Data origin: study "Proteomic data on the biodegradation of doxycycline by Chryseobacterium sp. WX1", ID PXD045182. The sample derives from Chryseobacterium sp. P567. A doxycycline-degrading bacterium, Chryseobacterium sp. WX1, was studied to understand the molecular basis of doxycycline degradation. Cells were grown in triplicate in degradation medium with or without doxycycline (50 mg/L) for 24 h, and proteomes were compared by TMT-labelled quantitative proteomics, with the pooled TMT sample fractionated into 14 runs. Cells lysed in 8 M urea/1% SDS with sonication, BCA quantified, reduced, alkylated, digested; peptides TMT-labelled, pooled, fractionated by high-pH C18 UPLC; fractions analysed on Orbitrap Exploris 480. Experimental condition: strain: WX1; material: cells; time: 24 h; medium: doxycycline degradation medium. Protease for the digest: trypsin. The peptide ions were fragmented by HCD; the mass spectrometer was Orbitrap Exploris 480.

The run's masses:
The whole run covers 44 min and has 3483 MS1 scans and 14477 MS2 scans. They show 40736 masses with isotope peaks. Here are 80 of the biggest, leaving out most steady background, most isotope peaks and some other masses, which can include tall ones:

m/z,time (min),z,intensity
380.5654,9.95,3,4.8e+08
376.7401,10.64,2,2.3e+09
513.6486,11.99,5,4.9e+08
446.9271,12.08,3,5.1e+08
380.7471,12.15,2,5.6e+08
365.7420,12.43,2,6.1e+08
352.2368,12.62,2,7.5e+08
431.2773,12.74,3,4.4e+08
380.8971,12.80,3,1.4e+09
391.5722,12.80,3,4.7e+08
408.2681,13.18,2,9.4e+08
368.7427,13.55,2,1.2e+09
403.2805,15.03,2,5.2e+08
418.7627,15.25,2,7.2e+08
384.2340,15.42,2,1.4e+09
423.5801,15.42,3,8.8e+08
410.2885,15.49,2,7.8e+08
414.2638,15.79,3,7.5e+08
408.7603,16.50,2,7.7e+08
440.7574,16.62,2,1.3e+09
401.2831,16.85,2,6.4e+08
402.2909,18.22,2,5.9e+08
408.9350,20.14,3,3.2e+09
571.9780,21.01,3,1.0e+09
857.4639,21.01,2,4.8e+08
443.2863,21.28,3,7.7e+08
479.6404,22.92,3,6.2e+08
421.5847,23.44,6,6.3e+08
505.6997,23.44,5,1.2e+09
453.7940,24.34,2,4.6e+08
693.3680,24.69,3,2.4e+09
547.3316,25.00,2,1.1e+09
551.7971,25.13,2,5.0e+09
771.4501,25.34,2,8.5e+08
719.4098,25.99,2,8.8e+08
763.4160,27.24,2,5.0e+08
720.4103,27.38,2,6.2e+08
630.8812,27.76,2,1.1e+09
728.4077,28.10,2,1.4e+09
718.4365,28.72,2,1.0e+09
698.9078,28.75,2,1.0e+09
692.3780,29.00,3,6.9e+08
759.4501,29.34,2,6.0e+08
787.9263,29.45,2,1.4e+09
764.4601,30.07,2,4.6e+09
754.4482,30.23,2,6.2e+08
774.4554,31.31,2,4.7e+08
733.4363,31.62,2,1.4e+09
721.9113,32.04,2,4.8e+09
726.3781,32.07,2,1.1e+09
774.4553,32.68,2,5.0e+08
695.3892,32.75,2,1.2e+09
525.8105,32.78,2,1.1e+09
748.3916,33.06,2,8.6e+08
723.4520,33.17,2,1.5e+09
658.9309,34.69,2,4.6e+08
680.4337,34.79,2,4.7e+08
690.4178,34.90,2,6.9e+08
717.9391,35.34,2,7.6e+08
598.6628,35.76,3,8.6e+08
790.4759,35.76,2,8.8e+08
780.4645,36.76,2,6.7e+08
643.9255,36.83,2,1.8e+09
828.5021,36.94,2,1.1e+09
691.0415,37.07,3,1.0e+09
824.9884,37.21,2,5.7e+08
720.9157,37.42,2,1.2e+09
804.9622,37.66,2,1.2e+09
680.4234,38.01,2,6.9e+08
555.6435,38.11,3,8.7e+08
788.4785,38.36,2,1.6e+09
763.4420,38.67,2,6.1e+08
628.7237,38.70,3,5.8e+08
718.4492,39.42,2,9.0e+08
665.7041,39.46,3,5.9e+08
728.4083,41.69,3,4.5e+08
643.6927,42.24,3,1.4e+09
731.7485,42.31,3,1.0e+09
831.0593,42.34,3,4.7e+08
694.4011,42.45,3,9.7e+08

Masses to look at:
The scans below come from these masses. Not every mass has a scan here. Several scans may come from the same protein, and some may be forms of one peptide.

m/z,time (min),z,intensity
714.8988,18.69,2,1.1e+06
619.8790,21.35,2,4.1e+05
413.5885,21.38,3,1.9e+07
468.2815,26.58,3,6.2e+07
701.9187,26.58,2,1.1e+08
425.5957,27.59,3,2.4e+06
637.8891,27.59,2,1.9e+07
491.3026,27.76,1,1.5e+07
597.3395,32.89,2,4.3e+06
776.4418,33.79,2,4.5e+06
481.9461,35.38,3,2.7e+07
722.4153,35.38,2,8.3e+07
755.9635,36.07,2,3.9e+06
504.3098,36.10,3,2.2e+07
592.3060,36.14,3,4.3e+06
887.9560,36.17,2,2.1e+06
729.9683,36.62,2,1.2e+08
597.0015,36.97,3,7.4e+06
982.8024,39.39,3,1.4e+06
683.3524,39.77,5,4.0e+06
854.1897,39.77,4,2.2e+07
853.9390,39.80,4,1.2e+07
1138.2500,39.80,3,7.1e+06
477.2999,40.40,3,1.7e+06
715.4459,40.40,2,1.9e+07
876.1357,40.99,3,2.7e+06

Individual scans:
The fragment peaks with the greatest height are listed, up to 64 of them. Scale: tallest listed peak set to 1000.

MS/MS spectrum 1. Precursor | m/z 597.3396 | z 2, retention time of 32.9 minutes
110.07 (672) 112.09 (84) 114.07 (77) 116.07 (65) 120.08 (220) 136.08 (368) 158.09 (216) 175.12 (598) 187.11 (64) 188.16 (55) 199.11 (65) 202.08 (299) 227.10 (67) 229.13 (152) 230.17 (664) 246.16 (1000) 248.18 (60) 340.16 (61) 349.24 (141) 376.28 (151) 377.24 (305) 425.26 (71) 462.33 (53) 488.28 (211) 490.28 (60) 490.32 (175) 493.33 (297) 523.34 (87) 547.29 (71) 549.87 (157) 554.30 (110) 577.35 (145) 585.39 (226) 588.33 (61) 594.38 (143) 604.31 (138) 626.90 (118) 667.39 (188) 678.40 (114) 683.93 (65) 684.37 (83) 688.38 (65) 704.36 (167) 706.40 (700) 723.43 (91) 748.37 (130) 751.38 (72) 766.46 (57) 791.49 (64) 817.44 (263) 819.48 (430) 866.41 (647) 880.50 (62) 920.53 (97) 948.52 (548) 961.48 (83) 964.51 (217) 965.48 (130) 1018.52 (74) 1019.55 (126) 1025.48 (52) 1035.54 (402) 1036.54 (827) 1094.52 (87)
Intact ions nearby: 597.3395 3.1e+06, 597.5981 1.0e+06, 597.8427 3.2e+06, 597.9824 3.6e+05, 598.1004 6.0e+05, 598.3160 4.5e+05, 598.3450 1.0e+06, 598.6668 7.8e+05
Assignment: [TMT6plex]-FISELEAR
Probability correct: 0.99
Source protein: NAD kinase (nadK, A0A411DRX5, Chryseobacterium indologenes)
Peak assignments: y2 at 246.16; b4 at 706.40; intact tag at 230.17; y1 at 175.12; b6 at 948.52; b5 at 819.48; b1 at 377.24; y7 at 817.44; imm. F at 120.08; y1-NH3 at 158.09; y4 at 488.28; b2 at 490.32; y6 at 704.36; y2-NH3 at 229.13; b3 at 577.35; a1 at 349.24; a4 at 678.40; a6 at 920.53; imm. R-NH3 at 112.09; b4-H2O at 688.38; a5 at 791.49; parent-H2O++ at 588.33; a2 at 462.33

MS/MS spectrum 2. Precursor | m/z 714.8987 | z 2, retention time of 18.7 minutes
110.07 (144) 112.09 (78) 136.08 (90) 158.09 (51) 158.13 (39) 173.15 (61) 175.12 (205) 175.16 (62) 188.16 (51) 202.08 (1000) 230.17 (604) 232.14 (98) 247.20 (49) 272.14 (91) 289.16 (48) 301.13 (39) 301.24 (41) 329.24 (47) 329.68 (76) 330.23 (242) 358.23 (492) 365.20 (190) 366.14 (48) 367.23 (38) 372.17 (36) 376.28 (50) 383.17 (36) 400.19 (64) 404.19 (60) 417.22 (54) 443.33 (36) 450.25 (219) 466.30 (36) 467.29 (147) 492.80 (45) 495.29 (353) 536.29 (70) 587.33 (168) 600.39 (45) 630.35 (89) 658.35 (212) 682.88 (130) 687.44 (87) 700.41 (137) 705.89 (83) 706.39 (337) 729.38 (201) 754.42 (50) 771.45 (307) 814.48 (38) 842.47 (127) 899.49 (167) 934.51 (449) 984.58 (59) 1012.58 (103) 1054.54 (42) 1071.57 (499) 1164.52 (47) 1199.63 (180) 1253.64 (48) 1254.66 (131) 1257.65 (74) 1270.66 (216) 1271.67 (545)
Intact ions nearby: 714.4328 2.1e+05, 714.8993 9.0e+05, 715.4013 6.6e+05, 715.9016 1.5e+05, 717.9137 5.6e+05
Assignment: [TMT6plex]-QHYALGLQNR
Probability correct: 0.99
Source protein: Uncharacterized protein (EU348_03320, A0A411DIQ0, Chryseobacterium indologenes)
Peak assignments: intact tag at 230.17; y9 at 1071.57; b1 at 358.23; y8 at 934.51; b2 at 495.29; parent-NH3++ at 706.39; y7 at 771.45; a1 at 330.23; b6++ at 450.25; b3 at 658.35; y1 at 175.12; b4 at 729.38; y5 at 587.33; b6 at 899.49; a2 at 467.29; imm. H at 110.07; y6 at 700.41; b5 at 842.47; b7 at 1012.58; y2-NH3 at 272.14; imm. Y at 136.08; a3 at 630.35; parent-H2O++ at 705.89; imm. R-NH3 at 112.09; y9++ at 536.29; y3-NH3 at 400.19; a7 at 984.58; y3 at 417.22; y1-NH3 at 158.09; y7-NH3 at 754.42; y2 at 289.16; y9-NH3 at 1054.54; int HY at 301.13; a5 at 814.48; int HYA at 372.17

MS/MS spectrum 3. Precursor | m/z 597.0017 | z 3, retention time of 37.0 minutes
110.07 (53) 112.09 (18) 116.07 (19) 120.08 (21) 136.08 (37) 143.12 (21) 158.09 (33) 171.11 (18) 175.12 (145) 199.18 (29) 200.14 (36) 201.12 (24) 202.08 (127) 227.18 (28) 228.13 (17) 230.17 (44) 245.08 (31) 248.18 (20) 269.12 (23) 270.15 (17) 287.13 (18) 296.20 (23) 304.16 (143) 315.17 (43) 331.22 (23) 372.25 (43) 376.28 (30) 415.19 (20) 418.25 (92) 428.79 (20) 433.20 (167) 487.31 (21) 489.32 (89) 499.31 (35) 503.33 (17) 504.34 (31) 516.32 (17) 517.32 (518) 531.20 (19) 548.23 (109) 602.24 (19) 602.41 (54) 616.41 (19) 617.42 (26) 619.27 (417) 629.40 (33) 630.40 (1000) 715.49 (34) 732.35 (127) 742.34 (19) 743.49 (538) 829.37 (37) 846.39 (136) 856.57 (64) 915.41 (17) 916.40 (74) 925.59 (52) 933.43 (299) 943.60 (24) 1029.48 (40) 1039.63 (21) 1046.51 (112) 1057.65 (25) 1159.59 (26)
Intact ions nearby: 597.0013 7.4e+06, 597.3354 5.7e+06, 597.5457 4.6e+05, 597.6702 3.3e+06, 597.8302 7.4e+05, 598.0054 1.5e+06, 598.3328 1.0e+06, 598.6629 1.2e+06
Assignment: [TMT6plex]-TSVIILSNIADEER
Probability correct: 0.99
Source protein: Class A beta-lactamase-related serine hydrolase (EU348_01595, A0A411DHR3, Chryseobacterium indologenes)
Peak assignments: b4 at 630.40; b5 at 743.49; b3 at 517.32; y5 at 619.27; y8 at 933.43; y3 at 433.20; y1 at 175.12; y2 at 304.16; y7 at 846.39; y6 at 732.35; y9 at 1046.51; y4 at 548.23; b2 at 418.25; a3 at 489.32; y8-NH3 at 916.40; b6 at 856.57; a4 at 602.41; b7-H2O at 925.59; intact tag at 230.17; int LSN at 315.17; y9-NH3 at 1029.48; y7-NH3 at 829.37; int NI-CO at 200.14; b3-H2O at 499.31; a5 at 715.49; y1-NH3 at 158.09; int DE at 245.08; int II-CO at 199.18; int II at 227.18; y10 at 1159.59; b8 at 1057.65; b7 at 943.60; int LS at 201.12; b1 at 331.22; b8-H2O at 1039.63; y3-H2O at 415.19; y4-NH3 at 531.20; y5-NH3 at 602.24; y2-NH3 at 287.13; imm. R-NH3 at 112.09; y8-H2O at 915.41; int NI at 228.13

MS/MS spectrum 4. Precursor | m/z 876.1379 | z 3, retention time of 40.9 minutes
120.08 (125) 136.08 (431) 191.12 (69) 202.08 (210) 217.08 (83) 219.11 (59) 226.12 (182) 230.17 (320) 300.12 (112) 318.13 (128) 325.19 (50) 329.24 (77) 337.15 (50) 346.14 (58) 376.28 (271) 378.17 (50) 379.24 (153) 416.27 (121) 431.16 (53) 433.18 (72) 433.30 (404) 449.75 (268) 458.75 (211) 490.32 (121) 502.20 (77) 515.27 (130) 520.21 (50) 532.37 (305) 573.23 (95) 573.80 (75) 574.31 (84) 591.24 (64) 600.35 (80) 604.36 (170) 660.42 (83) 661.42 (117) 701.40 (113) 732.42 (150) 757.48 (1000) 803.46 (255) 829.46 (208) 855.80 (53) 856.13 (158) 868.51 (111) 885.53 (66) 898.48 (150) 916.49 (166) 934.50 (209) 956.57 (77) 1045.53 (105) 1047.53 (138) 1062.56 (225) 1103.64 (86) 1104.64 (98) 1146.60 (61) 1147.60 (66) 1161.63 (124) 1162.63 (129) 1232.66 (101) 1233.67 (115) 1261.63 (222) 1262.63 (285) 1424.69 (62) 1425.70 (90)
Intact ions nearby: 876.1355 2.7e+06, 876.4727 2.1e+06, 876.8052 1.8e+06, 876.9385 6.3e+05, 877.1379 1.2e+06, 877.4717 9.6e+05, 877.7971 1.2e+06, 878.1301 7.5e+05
Assignment: [TMT6plex]-VSPSTQSMVDYVFAQPQVGK[TMT6plex]
Probability correct: 0.99
Source protein: GNAT family N-acetyltransferase (EU348_10545, A0A411DMJ9, Chryseobacterium indologenes)
Peak assignments: y5 at 757.48; imm. Y at 136.08; y2 at 433.30; intact tag at 230.17; y3 at 532.37; b10 isotope at 1262.63; y1 at 376.28; b10 at 1261.63; b6 at 829.46; int QP at 226.12; b7 at 916.49; y5++ at 379.24; b7-H2O at 898.48; b8 at 1047.53; imm. F at 120.08; b2 at 416.27; b5 at 701.40; y6-NH3 at 868.51; y8 isotope at 1104.64; b11 isotope at 1425.70; y8 at 1103.64; y4 at 660.42; b4 at 600.35; b1 at 329.24; y7 at 956.57; int SMVD at 433.18; int FA-CO at 191.12; b9 isotope at 1147.60; y6 at 885.53; b11 at 1424.69; b9 at 1146.60; int FA at 219.11; int MVD at 346.14; int VDY at 378.17; int PQV at 325.19

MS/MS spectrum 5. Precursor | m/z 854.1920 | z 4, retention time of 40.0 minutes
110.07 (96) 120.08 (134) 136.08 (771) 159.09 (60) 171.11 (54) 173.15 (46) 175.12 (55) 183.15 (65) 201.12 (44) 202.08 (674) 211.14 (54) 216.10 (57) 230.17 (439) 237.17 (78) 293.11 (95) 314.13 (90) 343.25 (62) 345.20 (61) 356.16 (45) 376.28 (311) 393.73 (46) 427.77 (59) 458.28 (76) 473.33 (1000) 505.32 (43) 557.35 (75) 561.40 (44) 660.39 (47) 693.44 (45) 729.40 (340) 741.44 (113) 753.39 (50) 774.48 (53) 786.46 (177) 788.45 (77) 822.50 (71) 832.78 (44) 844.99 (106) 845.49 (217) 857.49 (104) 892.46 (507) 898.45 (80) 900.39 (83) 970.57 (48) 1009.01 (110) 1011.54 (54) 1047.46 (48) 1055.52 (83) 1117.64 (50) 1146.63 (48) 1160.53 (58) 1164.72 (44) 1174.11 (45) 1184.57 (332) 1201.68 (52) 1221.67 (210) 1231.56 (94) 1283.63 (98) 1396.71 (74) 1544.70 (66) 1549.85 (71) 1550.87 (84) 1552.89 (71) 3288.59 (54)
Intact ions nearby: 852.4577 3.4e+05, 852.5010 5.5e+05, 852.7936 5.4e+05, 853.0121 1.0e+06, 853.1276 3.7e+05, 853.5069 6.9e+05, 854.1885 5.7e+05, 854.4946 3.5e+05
Assignment: [TMT6plex]-DIVGDYYEVLPTDYGTHQFIAPTDPK[TMT6plex] isolated at M+1
Probability correct: 0.99
Source protein: GNAT family N-acetyltransferase (EU348_10545, A0A411DMJ9, Chryseobacterium indologenes)
Peak assignments: y2 at 473.33; imm. Y at 136.08; b6 at 892.46; intact tag at 230.17; b5 at 729.40; b8 at 1184.57; y1 at 376.28; y5 at 786.46; imm. F at 120.08; y16++ at 1009.01; y6 at 857.49; b9 at 1283.63; imm. H at 110.07; int YE at 293.11; int PTD at 314.13; b7 at 1055.52; y2++ at 237.17; b2 at 458.28; b3 at 557.35; b10 at 1396.71; int LP-CO at 183.15; b1 at 345.20; int LP at 211.14; y8 at 1117.64; y7 at 970.57; y5++ at 393.73

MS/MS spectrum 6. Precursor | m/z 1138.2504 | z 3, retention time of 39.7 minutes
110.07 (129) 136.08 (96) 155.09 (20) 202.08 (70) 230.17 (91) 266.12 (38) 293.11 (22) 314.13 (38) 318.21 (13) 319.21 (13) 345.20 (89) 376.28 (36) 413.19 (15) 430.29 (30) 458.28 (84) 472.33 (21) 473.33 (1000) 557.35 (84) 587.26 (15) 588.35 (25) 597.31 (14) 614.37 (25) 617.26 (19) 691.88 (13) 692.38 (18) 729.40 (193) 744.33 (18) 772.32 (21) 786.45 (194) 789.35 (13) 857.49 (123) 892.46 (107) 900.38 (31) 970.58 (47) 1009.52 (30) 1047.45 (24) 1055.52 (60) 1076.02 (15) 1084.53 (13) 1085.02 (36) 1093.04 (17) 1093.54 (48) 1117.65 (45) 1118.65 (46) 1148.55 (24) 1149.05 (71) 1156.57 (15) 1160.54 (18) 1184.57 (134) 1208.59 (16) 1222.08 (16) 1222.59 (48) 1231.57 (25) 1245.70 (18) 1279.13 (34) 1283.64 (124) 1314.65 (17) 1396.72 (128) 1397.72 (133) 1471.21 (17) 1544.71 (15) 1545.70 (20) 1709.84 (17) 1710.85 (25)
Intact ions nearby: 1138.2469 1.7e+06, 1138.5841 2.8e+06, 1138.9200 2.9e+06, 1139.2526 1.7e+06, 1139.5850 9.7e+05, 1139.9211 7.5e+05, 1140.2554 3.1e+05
Assignment: [TMT6plex]-DIVGDYYEVLPTDYGTHQFIAPTDPK[TMT6plex]
Probability correct: 0.99
Source protein: GNAT family N-acetyltransferase (EU348_10545, A0A411DMJ9, Chryseobacterium indologenes)
Peak assignments: y2 at 473.33; y5 at 786.45; b5 at 729.40; b8 at 1184.57; b10 isotope at 1397.72; imm. H at 110.07; b10 at 1396.72; b9 at 1283.64; y6 at 857.49; b6 at 892.46; imm. Y at 136.08; intact tag at 230.17; b1 at 345.20; b3 at 557.35; b2 at 458.28; b7 at 1055.52; y7 at 970.58; y8 isotope at 1118.65; y8 at 1117.65; int PTD at 314.13; int HQ at 266.12; y1 at 376.28; a2 at 430.29; b13 isotope at 1710.85; b4 at 614.37; y3 at 588.35; b18++ at 1148.55; int YE at 293.11; y9 at 1245.70; y10++ isotope at 692.38; b13 at 1709.84; b19++ at 1222.08; int HQF at 413.19; a8 at 1156.57; b17++ at 1084.53; y10++ at 691.88

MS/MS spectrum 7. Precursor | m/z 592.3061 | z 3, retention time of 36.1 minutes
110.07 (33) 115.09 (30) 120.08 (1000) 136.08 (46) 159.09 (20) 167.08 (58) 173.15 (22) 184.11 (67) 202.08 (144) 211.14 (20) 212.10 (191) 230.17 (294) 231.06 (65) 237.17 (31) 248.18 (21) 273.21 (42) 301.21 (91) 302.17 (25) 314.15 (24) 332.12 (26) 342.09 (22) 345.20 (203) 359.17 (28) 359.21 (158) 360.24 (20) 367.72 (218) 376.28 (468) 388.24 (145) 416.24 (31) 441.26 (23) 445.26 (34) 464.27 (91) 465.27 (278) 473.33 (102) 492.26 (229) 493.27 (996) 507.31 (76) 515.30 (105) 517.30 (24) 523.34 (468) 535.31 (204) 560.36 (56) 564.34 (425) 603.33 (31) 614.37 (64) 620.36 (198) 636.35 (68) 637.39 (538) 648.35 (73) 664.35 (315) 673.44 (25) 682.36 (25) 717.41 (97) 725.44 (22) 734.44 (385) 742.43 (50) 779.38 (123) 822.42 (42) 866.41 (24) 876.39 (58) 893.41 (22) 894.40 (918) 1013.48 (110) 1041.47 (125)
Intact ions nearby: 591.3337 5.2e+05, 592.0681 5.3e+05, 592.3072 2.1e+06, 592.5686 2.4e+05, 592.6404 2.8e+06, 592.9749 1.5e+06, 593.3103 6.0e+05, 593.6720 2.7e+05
Assignment: [TMT6plex]-ASFEN[Deamidated]DFPNFK[TMT6plex]
Probability correct: 0.99
Source protein: GNAT family N-acetyltransferase (EU348_10545, A0A411DMJ9, Chryseobacterium indologenes)
Peak assignments: imm. F at 120.08; b6 at 894.40; y3 at 637.39; y2 at 523.34; y1 at 376.28; y4 at 734.44; b4 at 664.35; intact tag at 230.17; y4++ at 367.72; b3 at 535.31; y3-NH3 at 620.36; int PN at 212.10; y4-NH3++ at 359.21; b2 at 388.24; b7 at 1041.47; b5 at 779.38; a7 at 1013.48; y4-NH3 at 717.41; b1 at 301.21; a3 at 507.31; a4 at 636.35; int PN-CO at 184.11; int N[Deamidated]D at 231.06; b6-H2O at 876.39; a1 at 273.21; int FPN at 359.17; a6 at 866.41; b3-H2O at 517.30; y5++ at 441.26; a2 at 360.24

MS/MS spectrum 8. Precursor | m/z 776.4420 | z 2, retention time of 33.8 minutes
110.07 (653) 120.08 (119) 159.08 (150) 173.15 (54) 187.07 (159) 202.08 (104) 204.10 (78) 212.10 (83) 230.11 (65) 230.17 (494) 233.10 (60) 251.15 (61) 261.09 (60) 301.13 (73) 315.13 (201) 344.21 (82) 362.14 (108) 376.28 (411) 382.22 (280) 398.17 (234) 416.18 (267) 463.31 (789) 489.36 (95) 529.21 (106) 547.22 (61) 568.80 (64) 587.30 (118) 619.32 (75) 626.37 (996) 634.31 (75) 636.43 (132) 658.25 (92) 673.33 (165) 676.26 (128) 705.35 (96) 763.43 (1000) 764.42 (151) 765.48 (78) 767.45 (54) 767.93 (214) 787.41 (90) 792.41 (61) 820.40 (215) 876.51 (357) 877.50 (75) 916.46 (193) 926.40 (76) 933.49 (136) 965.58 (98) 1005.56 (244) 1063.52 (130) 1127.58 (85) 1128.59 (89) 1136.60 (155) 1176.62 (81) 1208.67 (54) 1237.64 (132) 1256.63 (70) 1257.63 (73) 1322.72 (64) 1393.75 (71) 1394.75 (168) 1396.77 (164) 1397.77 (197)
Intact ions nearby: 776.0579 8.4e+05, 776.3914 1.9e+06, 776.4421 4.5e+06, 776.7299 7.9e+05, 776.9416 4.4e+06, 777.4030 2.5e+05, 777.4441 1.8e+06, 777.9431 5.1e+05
Assignment: [TMT6plex]-NNESLEFLK[TMT6plex]
Probability correct: 0.99
Source protein: Nitrilase family protein (EU348_13695, A0A411DPA3, Chryseobacterium indologenes)
Peak assignments: intact tag at 230.17; y1 at 376.28; parent-NH3++ at 767.93; b6 at 916.46; y3 at 636.43; b7 at 1063.52; imm. F at 120.08; b3 at 587.30; y6 at 965.58; y2 at 489.36; b5 at 787.41; b1 at 344.21; b8 at 1176.62; y4 at 765.48; y8 at 1208.67

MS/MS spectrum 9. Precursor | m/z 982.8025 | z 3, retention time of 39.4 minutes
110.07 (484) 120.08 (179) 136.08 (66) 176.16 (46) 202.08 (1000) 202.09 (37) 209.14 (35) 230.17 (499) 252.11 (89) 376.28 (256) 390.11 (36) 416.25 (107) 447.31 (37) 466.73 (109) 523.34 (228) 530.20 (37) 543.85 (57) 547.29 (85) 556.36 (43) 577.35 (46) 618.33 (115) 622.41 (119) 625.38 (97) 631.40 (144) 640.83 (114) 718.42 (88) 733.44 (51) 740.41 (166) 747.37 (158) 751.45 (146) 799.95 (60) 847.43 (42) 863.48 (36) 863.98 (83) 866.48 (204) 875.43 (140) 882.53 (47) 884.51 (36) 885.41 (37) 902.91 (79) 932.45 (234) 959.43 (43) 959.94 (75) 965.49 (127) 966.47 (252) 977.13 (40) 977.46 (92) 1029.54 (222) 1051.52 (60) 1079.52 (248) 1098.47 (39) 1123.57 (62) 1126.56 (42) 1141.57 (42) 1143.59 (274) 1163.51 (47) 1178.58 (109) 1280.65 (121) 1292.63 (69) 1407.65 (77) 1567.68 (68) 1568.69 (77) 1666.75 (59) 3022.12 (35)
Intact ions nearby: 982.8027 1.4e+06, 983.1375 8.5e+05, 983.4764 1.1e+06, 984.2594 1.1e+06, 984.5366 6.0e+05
Assignment: [TMT6plex]-WMAEQGFVNN[Deamidated]C[Carbamidomethyl]VHNYDEVFK[TMT6plex]
Probability correct: 0.90
Not ruled out: [TMT6plex]-WMAEQGFVN[Deamidated]NC[Carbamidomethyl]VHNYDEVFK[TMT6plex] (prob. 0.05)
The doubt is over which residue is modified.
Source protein: Cysteine synthase family protein (EG352_03955, A0A5R9PUW2, Chryseobacterium indologenes)
Peak assignments, assuming the first: intact tag at 230.17; imm. H at 110.07; y7 at 1143.59; y1 at 376.28; b7 at 1079.52; b6 at 932.45; y2 at 523.34; y6 at 1029.54; y5 at 866.48; imm. F at 120.08; b4 at 747.37; y4 at 751.45; b5 at 875.43; y8 at 1280.65; y3 at 622.41; b3 at 618.33; y8++ at 640.83; b8 at 1178.58; b1 at 416.25; parent-NH3+++ isotope at 977.46; int HN at 252.11; b2 at 547.29; b10 at 1407.65; b11 isotope at 1568.69; b14++ isotope at 959.94; b9 at 1292.63; b11 at 1567.68; imm. Y at 136.08; a7 at 1051.52; b12 at 1666.75; y4-H2O at 733.44; b14++ at 959.43; y7-NH3 at 1126.56; a5 at 847.43; parent-NH3+++ at 977.13; b16++ at 1098.47; int HNYD at 530.20; int NN[Deamidated]C[Carbamidomethyl] at 390.11

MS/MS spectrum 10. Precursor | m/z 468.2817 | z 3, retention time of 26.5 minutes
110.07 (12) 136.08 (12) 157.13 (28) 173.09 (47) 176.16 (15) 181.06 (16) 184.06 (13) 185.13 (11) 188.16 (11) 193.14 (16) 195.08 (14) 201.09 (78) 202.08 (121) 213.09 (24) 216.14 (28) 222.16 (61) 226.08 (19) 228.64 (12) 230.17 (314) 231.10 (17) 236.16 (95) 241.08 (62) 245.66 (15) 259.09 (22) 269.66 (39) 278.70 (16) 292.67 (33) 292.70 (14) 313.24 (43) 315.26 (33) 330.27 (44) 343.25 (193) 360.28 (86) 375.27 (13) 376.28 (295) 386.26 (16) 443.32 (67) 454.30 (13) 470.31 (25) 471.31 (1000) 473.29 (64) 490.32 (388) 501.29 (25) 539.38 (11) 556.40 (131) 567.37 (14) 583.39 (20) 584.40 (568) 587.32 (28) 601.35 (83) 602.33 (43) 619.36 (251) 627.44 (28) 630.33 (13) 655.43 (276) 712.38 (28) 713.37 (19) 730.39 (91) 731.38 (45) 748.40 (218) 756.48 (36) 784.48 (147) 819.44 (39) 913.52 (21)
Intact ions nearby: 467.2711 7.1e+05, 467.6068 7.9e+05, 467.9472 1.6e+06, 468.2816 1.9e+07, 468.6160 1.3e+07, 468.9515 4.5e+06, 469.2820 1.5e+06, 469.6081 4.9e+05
Assignment: [TMT6plex]-LQIAEENK[TMT6plex]
Probability correct: 0.99
Source protein: Band 7 family protein (AOB46_13945, A0A0N0IVG0, Chryseobacterium indologenes)
Peak assignments: b2 at 471.31; b3 at 584.40; y2 at 490.32; intact tag at 230.17; y1 at 376.28; b4 at 655.43; y3 at 619.36; y4 at 748.40; b1 at 343.25; b5 at 784.48; a3 at 556.40; y4-H2O at 730.39; y3-H2O at 601.35; int AE at 201.09; a2 at 443.32; y2-NH3 at 473.29; int EE-H2O at 241.08; int AE-CO at 173.09; y4-NH3 at 731.38; y3-NH3 at 602.33; y5 at 819.44; a5 at 756.48; a1 at 315.26; a4 at 627.44; int EE at 259.09; b6 at 913.52; int EE-CO at 231.10; y2++ at 245.66; b3-NH3 at 567.37; int IA at 185.13

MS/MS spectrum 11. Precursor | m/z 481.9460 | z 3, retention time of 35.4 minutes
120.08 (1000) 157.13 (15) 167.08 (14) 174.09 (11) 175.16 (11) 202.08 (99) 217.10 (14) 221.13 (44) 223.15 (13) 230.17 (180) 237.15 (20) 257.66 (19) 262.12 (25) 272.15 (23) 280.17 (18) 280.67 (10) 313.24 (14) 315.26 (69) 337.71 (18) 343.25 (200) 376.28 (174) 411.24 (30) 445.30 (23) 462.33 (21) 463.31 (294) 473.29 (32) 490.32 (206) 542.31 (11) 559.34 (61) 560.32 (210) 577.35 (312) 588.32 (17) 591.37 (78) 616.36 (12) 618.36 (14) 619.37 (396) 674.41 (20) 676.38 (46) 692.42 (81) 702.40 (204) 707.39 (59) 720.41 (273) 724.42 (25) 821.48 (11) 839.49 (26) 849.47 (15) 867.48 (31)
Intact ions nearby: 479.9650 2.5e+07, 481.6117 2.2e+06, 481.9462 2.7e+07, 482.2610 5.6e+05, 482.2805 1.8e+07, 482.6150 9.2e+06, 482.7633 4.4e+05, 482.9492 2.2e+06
Assignment: [TMT6plex]-IFETFNSK[TMT6plex]
Probability correct: 0.99
Source protein: NAD kinase (nadK, A0A411DRX5, Chryseobacterium indologenes)
Peak assignments: imm. F at 120.08; b3 at 619.37; y3 at 577.35; y2 at 463.31; b4 at 720.41; y3-NH3 at 560.32; b2 at 490.32; b4-H2O at 702.40; b1 at 343.25; intact tag at 230.17; y1 at 376.28; a4 at 692.42; a3 at 591.37; a1 at 315.26; y3-H2O at 559.34; y4-NH3 at 707.39; b5 at 867.48; a5 at 839.49; int FN at 262.12; y4 at 724.42; y2-H2O at 445.30; y3-H2O++ at 280.17; b5-H2O at 849.47; y2-H2O++ at 223.15; y3-NH3++ at 280.67

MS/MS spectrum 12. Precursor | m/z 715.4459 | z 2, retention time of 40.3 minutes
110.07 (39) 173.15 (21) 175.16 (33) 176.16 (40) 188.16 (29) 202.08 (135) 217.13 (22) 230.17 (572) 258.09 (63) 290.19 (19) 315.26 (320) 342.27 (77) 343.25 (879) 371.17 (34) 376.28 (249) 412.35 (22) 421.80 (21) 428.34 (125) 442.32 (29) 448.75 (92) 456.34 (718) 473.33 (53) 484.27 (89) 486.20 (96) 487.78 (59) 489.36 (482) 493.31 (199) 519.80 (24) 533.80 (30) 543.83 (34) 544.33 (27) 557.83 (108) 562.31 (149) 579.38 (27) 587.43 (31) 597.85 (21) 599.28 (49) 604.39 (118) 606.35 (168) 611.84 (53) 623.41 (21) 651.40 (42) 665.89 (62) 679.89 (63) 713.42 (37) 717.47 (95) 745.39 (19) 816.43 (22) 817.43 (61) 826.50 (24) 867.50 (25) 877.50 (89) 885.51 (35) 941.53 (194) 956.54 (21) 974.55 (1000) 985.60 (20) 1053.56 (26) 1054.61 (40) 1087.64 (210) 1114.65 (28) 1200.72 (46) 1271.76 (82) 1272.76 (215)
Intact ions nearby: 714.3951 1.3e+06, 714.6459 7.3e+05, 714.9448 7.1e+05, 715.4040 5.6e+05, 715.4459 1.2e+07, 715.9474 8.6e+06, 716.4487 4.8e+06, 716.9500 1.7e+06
Assignment: [TMT6plex]-IIPC[Carbamidomethyl]LDIK[TMT6plex]
Probability correct: 0.99
Source protein: Imidazole glycerol phosphate synthase subunit HisF (hisF, A0ABM8K2E7, Chryseobacterium gambrini)
Peak assignments: y6 at 974.55; b1 at 343.25; b2 at 456.34; intact tag at 230.17; y2 at 489.36; a1 at 315.26; y1 at 376.28; y7 at 1087.64; b6 at 941.53; a2 at 428.34; y3 at 604.39; int PC[Carbamidomethyl]LD at 486.20; y4 at 717.47; y5 at 877.50; int PC[Carbamidomethyl] at 258.09; y6++ at 487.78; int PC[Carbamidomethyl]LDI at 599.28; b7 at 1054.61; b4 at 713.42; int IPC[Carbamidomethyl] at 371.17; y7++ at 544.33; b5 at 826.50; y6-H2O at 956.54

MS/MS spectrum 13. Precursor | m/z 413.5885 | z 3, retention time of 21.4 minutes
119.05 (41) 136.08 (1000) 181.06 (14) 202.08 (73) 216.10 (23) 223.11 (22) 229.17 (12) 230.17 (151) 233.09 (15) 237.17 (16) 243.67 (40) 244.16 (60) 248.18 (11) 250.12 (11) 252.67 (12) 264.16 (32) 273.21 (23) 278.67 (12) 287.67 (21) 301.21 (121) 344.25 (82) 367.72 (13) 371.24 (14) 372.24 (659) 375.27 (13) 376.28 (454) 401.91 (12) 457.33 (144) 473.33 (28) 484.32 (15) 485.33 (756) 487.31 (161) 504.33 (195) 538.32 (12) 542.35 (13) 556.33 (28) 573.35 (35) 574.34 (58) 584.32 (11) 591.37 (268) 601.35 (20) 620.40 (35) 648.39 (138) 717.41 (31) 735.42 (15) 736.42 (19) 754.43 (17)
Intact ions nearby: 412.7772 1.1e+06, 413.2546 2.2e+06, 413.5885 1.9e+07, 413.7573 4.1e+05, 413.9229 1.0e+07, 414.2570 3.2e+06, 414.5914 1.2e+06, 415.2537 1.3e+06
Assignment: [TMT6plex]-AAIYSQK[TMT6plex]
Probability correct: 0.99
Source protein: NAD kinase (nadK, A0A411DRX5, Chryseobacterium indologenes)
Peak assignments: imm. Y at 136.08; b3 at 485.33; b2 at 372.24; y1 at 376.28; y3 at 591.37; y2 at 504.33; y2-NH3 at 487.31; intact tag at 230.17; a3 at 457.33; b4 at 648.39; b1 at 301.21; a2 at 344.25; y2-NH3++ at 244.16; y3-NH3 at 574.34; y3-H2O at 573.35; a4 at 620.40; b5-H2O at 717.41; a1 at 273.21; int SQ at 216.10; y3-NH3++ at 287.67; y4-H2O at 736.42; y4 at 754.43; b5 at 735.42; y2++ at 252.67

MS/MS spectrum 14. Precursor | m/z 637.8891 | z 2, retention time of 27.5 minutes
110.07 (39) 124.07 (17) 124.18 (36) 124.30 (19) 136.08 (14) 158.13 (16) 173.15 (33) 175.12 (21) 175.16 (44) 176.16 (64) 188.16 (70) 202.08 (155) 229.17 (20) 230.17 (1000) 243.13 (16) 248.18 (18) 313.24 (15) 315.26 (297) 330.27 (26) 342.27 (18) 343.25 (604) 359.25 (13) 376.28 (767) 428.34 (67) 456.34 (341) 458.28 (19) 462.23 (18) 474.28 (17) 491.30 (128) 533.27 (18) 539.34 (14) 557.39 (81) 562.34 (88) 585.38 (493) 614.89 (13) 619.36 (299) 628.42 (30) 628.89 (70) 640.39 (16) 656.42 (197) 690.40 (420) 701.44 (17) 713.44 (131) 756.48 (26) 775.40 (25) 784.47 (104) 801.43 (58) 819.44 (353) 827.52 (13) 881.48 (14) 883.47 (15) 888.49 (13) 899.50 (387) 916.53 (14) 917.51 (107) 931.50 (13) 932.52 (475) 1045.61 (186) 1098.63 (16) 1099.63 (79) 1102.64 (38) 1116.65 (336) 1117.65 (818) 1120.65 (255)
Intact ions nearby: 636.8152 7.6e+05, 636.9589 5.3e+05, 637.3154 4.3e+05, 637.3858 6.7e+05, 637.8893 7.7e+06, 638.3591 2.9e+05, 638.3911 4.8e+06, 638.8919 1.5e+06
Assignment: [TMT6plex]-LLEAGADK[TMT6plex]
Probability correct: 0.99
Source protein: Imidazole glycerol phosphate synthase subunit HisF (hisF, A0ABM8K2E7, Chryseobacterium gambrini)
Peak assignments: intact tag at 230.17; y1 at 376.28; b1 at 343.25; b3 at 585.38; y7 at 932.52; y5 at 690.40; b7 at 899.50; y6 at 819.44; b2 at 456.34; y4 at 619.36; a1 at 315.26; b4 at 656.42; b5 at 713.44; y2 at 491.30; b6 at 784.47; y3 at 562.34; a3 at 557.39; parent-H2O++ at 628.89; a2 at 428.34; y6-H2O at 801.43; a4 at 628.42; a6 at 756.48; y2-NH3 at 474.28; int LE at 243.13; y1-NH3 at 359.25

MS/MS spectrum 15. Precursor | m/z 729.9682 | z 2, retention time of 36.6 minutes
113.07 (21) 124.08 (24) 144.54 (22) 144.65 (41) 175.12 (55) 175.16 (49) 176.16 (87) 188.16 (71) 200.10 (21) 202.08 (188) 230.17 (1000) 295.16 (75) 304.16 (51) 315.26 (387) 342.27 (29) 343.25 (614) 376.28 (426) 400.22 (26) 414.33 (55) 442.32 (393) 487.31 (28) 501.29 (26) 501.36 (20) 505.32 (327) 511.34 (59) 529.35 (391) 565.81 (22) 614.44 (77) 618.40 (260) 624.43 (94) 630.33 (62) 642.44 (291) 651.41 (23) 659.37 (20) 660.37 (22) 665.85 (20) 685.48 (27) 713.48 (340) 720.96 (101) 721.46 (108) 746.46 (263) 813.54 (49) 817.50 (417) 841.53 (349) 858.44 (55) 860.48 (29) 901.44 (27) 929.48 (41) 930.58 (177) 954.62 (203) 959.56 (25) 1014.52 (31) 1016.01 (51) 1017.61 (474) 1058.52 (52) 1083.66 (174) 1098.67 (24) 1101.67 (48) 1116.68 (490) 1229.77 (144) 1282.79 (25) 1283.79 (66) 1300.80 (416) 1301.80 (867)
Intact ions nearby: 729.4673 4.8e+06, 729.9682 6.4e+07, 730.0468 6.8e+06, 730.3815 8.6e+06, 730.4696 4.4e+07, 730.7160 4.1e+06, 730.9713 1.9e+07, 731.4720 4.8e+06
Assignment: [TMT6plex]-IVSLAQIEK[TMT6plex]
Probability correct: 0.99
Source protein: Band 7 family protein (AOB46_13945, A0A0N0IVG0, Chryseobacterium indologenes)
Peak assignments: intact tag at 230.17; b1 at 343.25; y8 at 1116.68; y7 at 1017.61; y1 at 376.28; y5 at 817.50; b2 at 442.32; b3 at 529.35; a1 at 315.26; b6 at 841.53; b5 at 713.48; y2 at 505.32; b4 at 642.44; y4 at 746.46; y3 at 618.40; b7 at 954.62; y6 at 930.58; b8 at 1083.66; parent-NH3++ at 721.46; parent-H2O++ at 720.96; b4-H2O at 624.43; a4 at 614.44; b3-H2O at 511.34; a2 at 414.33; a6 at 813.54; y2-H2O at 487.31; a5 at 685.48; int SLAQ at 400.22; y8-H2O at 1098.67; int AQ at 200.10; a3 at 501.36

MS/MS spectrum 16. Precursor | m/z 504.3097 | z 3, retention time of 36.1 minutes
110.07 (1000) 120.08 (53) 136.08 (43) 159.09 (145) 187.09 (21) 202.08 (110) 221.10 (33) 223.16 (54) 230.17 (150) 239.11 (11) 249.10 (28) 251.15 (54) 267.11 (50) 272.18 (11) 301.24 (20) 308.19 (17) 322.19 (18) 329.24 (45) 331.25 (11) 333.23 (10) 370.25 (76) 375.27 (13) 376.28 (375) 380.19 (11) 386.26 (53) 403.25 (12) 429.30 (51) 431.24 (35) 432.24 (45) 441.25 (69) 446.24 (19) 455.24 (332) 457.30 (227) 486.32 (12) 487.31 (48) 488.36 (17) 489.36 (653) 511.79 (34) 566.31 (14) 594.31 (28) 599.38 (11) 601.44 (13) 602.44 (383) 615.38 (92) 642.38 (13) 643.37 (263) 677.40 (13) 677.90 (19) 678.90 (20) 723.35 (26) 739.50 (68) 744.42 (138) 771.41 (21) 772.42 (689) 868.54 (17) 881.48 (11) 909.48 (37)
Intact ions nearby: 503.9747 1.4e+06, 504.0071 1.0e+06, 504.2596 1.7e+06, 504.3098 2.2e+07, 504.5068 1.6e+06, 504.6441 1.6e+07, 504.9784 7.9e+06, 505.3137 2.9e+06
Assignment: [TMT6plex]-VGAWEHLLK[TMT6plex]
Probability correct: 0.99
Source protein: Nitrilase family protein (EU348_13695, A0A411DPA3, Chryseobacterium indologenes)
Peak assignments: imm. H at 110.07; b5 at 772.42; y2 at 489.36; y3 at 602.44; y1 at 376.28; b6++ at 455.24; b4 at 643.37; b3 at 457.30; intact tag at 230.17; imm. W at 159.09; a5 at 744.42; a4 at 615.38; y4++ at 370.25; y4 at 739.50; int HL-CO at 223.16; int HL at 251.15; b2 at 386.26; a3 at 429.30; int EH at 267.11; b1 at 329.24; b6 at 909.48; b7++ at 511.79; int EH-H2O at 249.10; a1 at 301.24; b6-H2O++ at 446.24; y5 at 868.54; int EH-CO at 239.11; a6 at 881.48; int EHL at 380.19

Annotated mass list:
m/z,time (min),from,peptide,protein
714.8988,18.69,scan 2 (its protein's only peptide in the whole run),[TMT6plex]-QHYALGLQNR,Uncharacterized protein (A0A411DIQ0) (rests on one peptide)
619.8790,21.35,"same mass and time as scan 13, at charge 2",[TMT6plex]-AAIYSQK[TMT6plex],nadK
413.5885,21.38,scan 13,[TMT6plex]-AAIYSQK[TMT6plex],nadK
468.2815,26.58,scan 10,[TMT6plex]-LQIAEENK[TMT6plex],Band 7 family protein (A0A0N0IVG0)
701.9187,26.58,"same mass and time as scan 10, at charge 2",[TMT6plex]-LQIAEENK[TMT6plex],Band 7 family protein (A0A0N0IVG0)
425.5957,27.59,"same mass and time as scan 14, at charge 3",[TMT6plex]-LLEAGADK[TMT6plex],hisF
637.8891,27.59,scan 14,[TMT6plex]-LLEAGADK[TMT6plex],hisF
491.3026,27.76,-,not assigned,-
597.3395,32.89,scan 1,[TMT6plex]-FISELEAR,nadK
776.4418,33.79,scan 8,[TMT6plex]-NNESLEFLK[TMT6plex],Nitrilase family protein (A0A411DPA3)
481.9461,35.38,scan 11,[TMT6plex]-IFETFNSK[TMT6plex],nadK
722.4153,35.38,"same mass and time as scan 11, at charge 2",[TMT6plex]-IFETFNSK[TMT6plex],nadK
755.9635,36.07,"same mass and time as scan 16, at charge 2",[TMT6plex]-VGAWEHLLK[TMT6plex],Nitrilase family protein (A0A411DPA3)
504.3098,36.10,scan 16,[TMT6plex]-VGAWEHLLK[TMT6plex],Nitrilase family protein (A0A411DPA3)
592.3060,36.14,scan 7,[TMT6plex]-ASFEN[Deamidated]DFPNFK[TMT6plex],GNAT family N-acetyltransferase (A0A411DMJ9)
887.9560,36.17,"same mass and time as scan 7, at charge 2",[TMT6plex]-ASFEN[Deamidated]DFPNFK[TMT6plex],GNAT family N-acetyltransferase (A0A411DMJ9)
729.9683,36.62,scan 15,[TMT6plex]-IVSLAQIEK[TMT6plex],Band 7 family protein (A0A0N0IVG0)
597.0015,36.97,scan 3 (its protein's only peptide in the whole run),[TMT6plex]-TSVIILSNIADEER,Class A beta-lactamase-related serine hydrolase (A0A411DHR3) (rests on one peptide)
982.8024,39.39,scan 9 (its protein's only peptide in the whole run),[TMT6plex]-WMAEQGFVNN[Deamidated]C[Carbamidomethyl]VHNYDEVFK[TMT6plex] (site uncertain),Cysteine synthase family protein (A0A5R9PUW2) (rests on one peptide)
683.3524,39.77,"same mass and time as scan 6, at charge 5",[TMT6plex]-DIVGDYYEVLPTDYGTHQFIAPTDPK[TMT6plex],GNAT family N-acetyltransferase (A0A411DMJ9)
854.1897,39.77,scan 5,[TMT6plex]-DIVGDYYEVLPTDYGTHQFIAPTDPK[TMT6plex] isolated at M+1,GNAT family N-acetyltransferase (A0A411DMJ9)
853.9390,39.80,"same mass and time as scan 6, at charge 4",[TMT6plex]-DIVGDYYEVLPTDYGTHQFIAPTDPK[TMT6plex],GNAT family N-acetyltransferase (A0A411DMJ9)
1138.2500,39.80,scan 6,[TMT6plex]-DIVGDYYEVLPTDYGTHQFIAPTDPK[TMT6plex],GNAT family N-acetyltransferase (A0A411DMJ9)
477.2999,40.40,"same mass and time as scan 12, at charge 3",[TMT6plex]-IIPC[Carbamidomethyl]LDIK[TMT6plex],hisF
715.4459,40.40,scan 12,[TMT6plex]-IIPC[Carbamidomethyl]LDIK[TMT6plex],hisF
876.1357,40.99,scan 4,[TMT6plex]-VSPSTQSMVDYVFAQPQVGK[TMT6plex],GNAT family N-acetyltransferase (A0A411DMJ9)

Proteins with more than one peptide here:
- Scans 1, 11 and 13: 3 peptides of NAD kinase (nadK, A0A411DRX5, Chryseobacterium indologenes). These scans cover residues 3-9, 21-28 and 47-54 of its 288 residues.
- Scans 4, 5, 6 and 7: 3 peptides of GNAT family N-acetyltransferase (EU348_10545, A0A411DMJ9, Chryseobacterium indologenes). These scans cover residues 331-341, 690-715 and 719-738 of its 802 residues.
- Scans 8 and 16: 2 peptides of Nitrilase family protein (EU348_13695, A0A411DPA3, Chryseobacterium indologenes). These scans cover residues 55-63 and 166-174 of its 250 residues.
- Scans 10 and 15: 2 peptides of Band 7 family protein (AOB46_13945, A0A0N0IVG0, Chryseobacterium indologenes). These scans cover residues 285-292 and 328-336 of its 673 residues.
- Scans 12 and 14: 2 peptides of Imidazole glycerol phosphate synthase subunit HisF (hisF, A0ABM8K2E7, Chryseobacterium gambrini). These scans cover residues 6-13 and 92-99 of its 250 residues.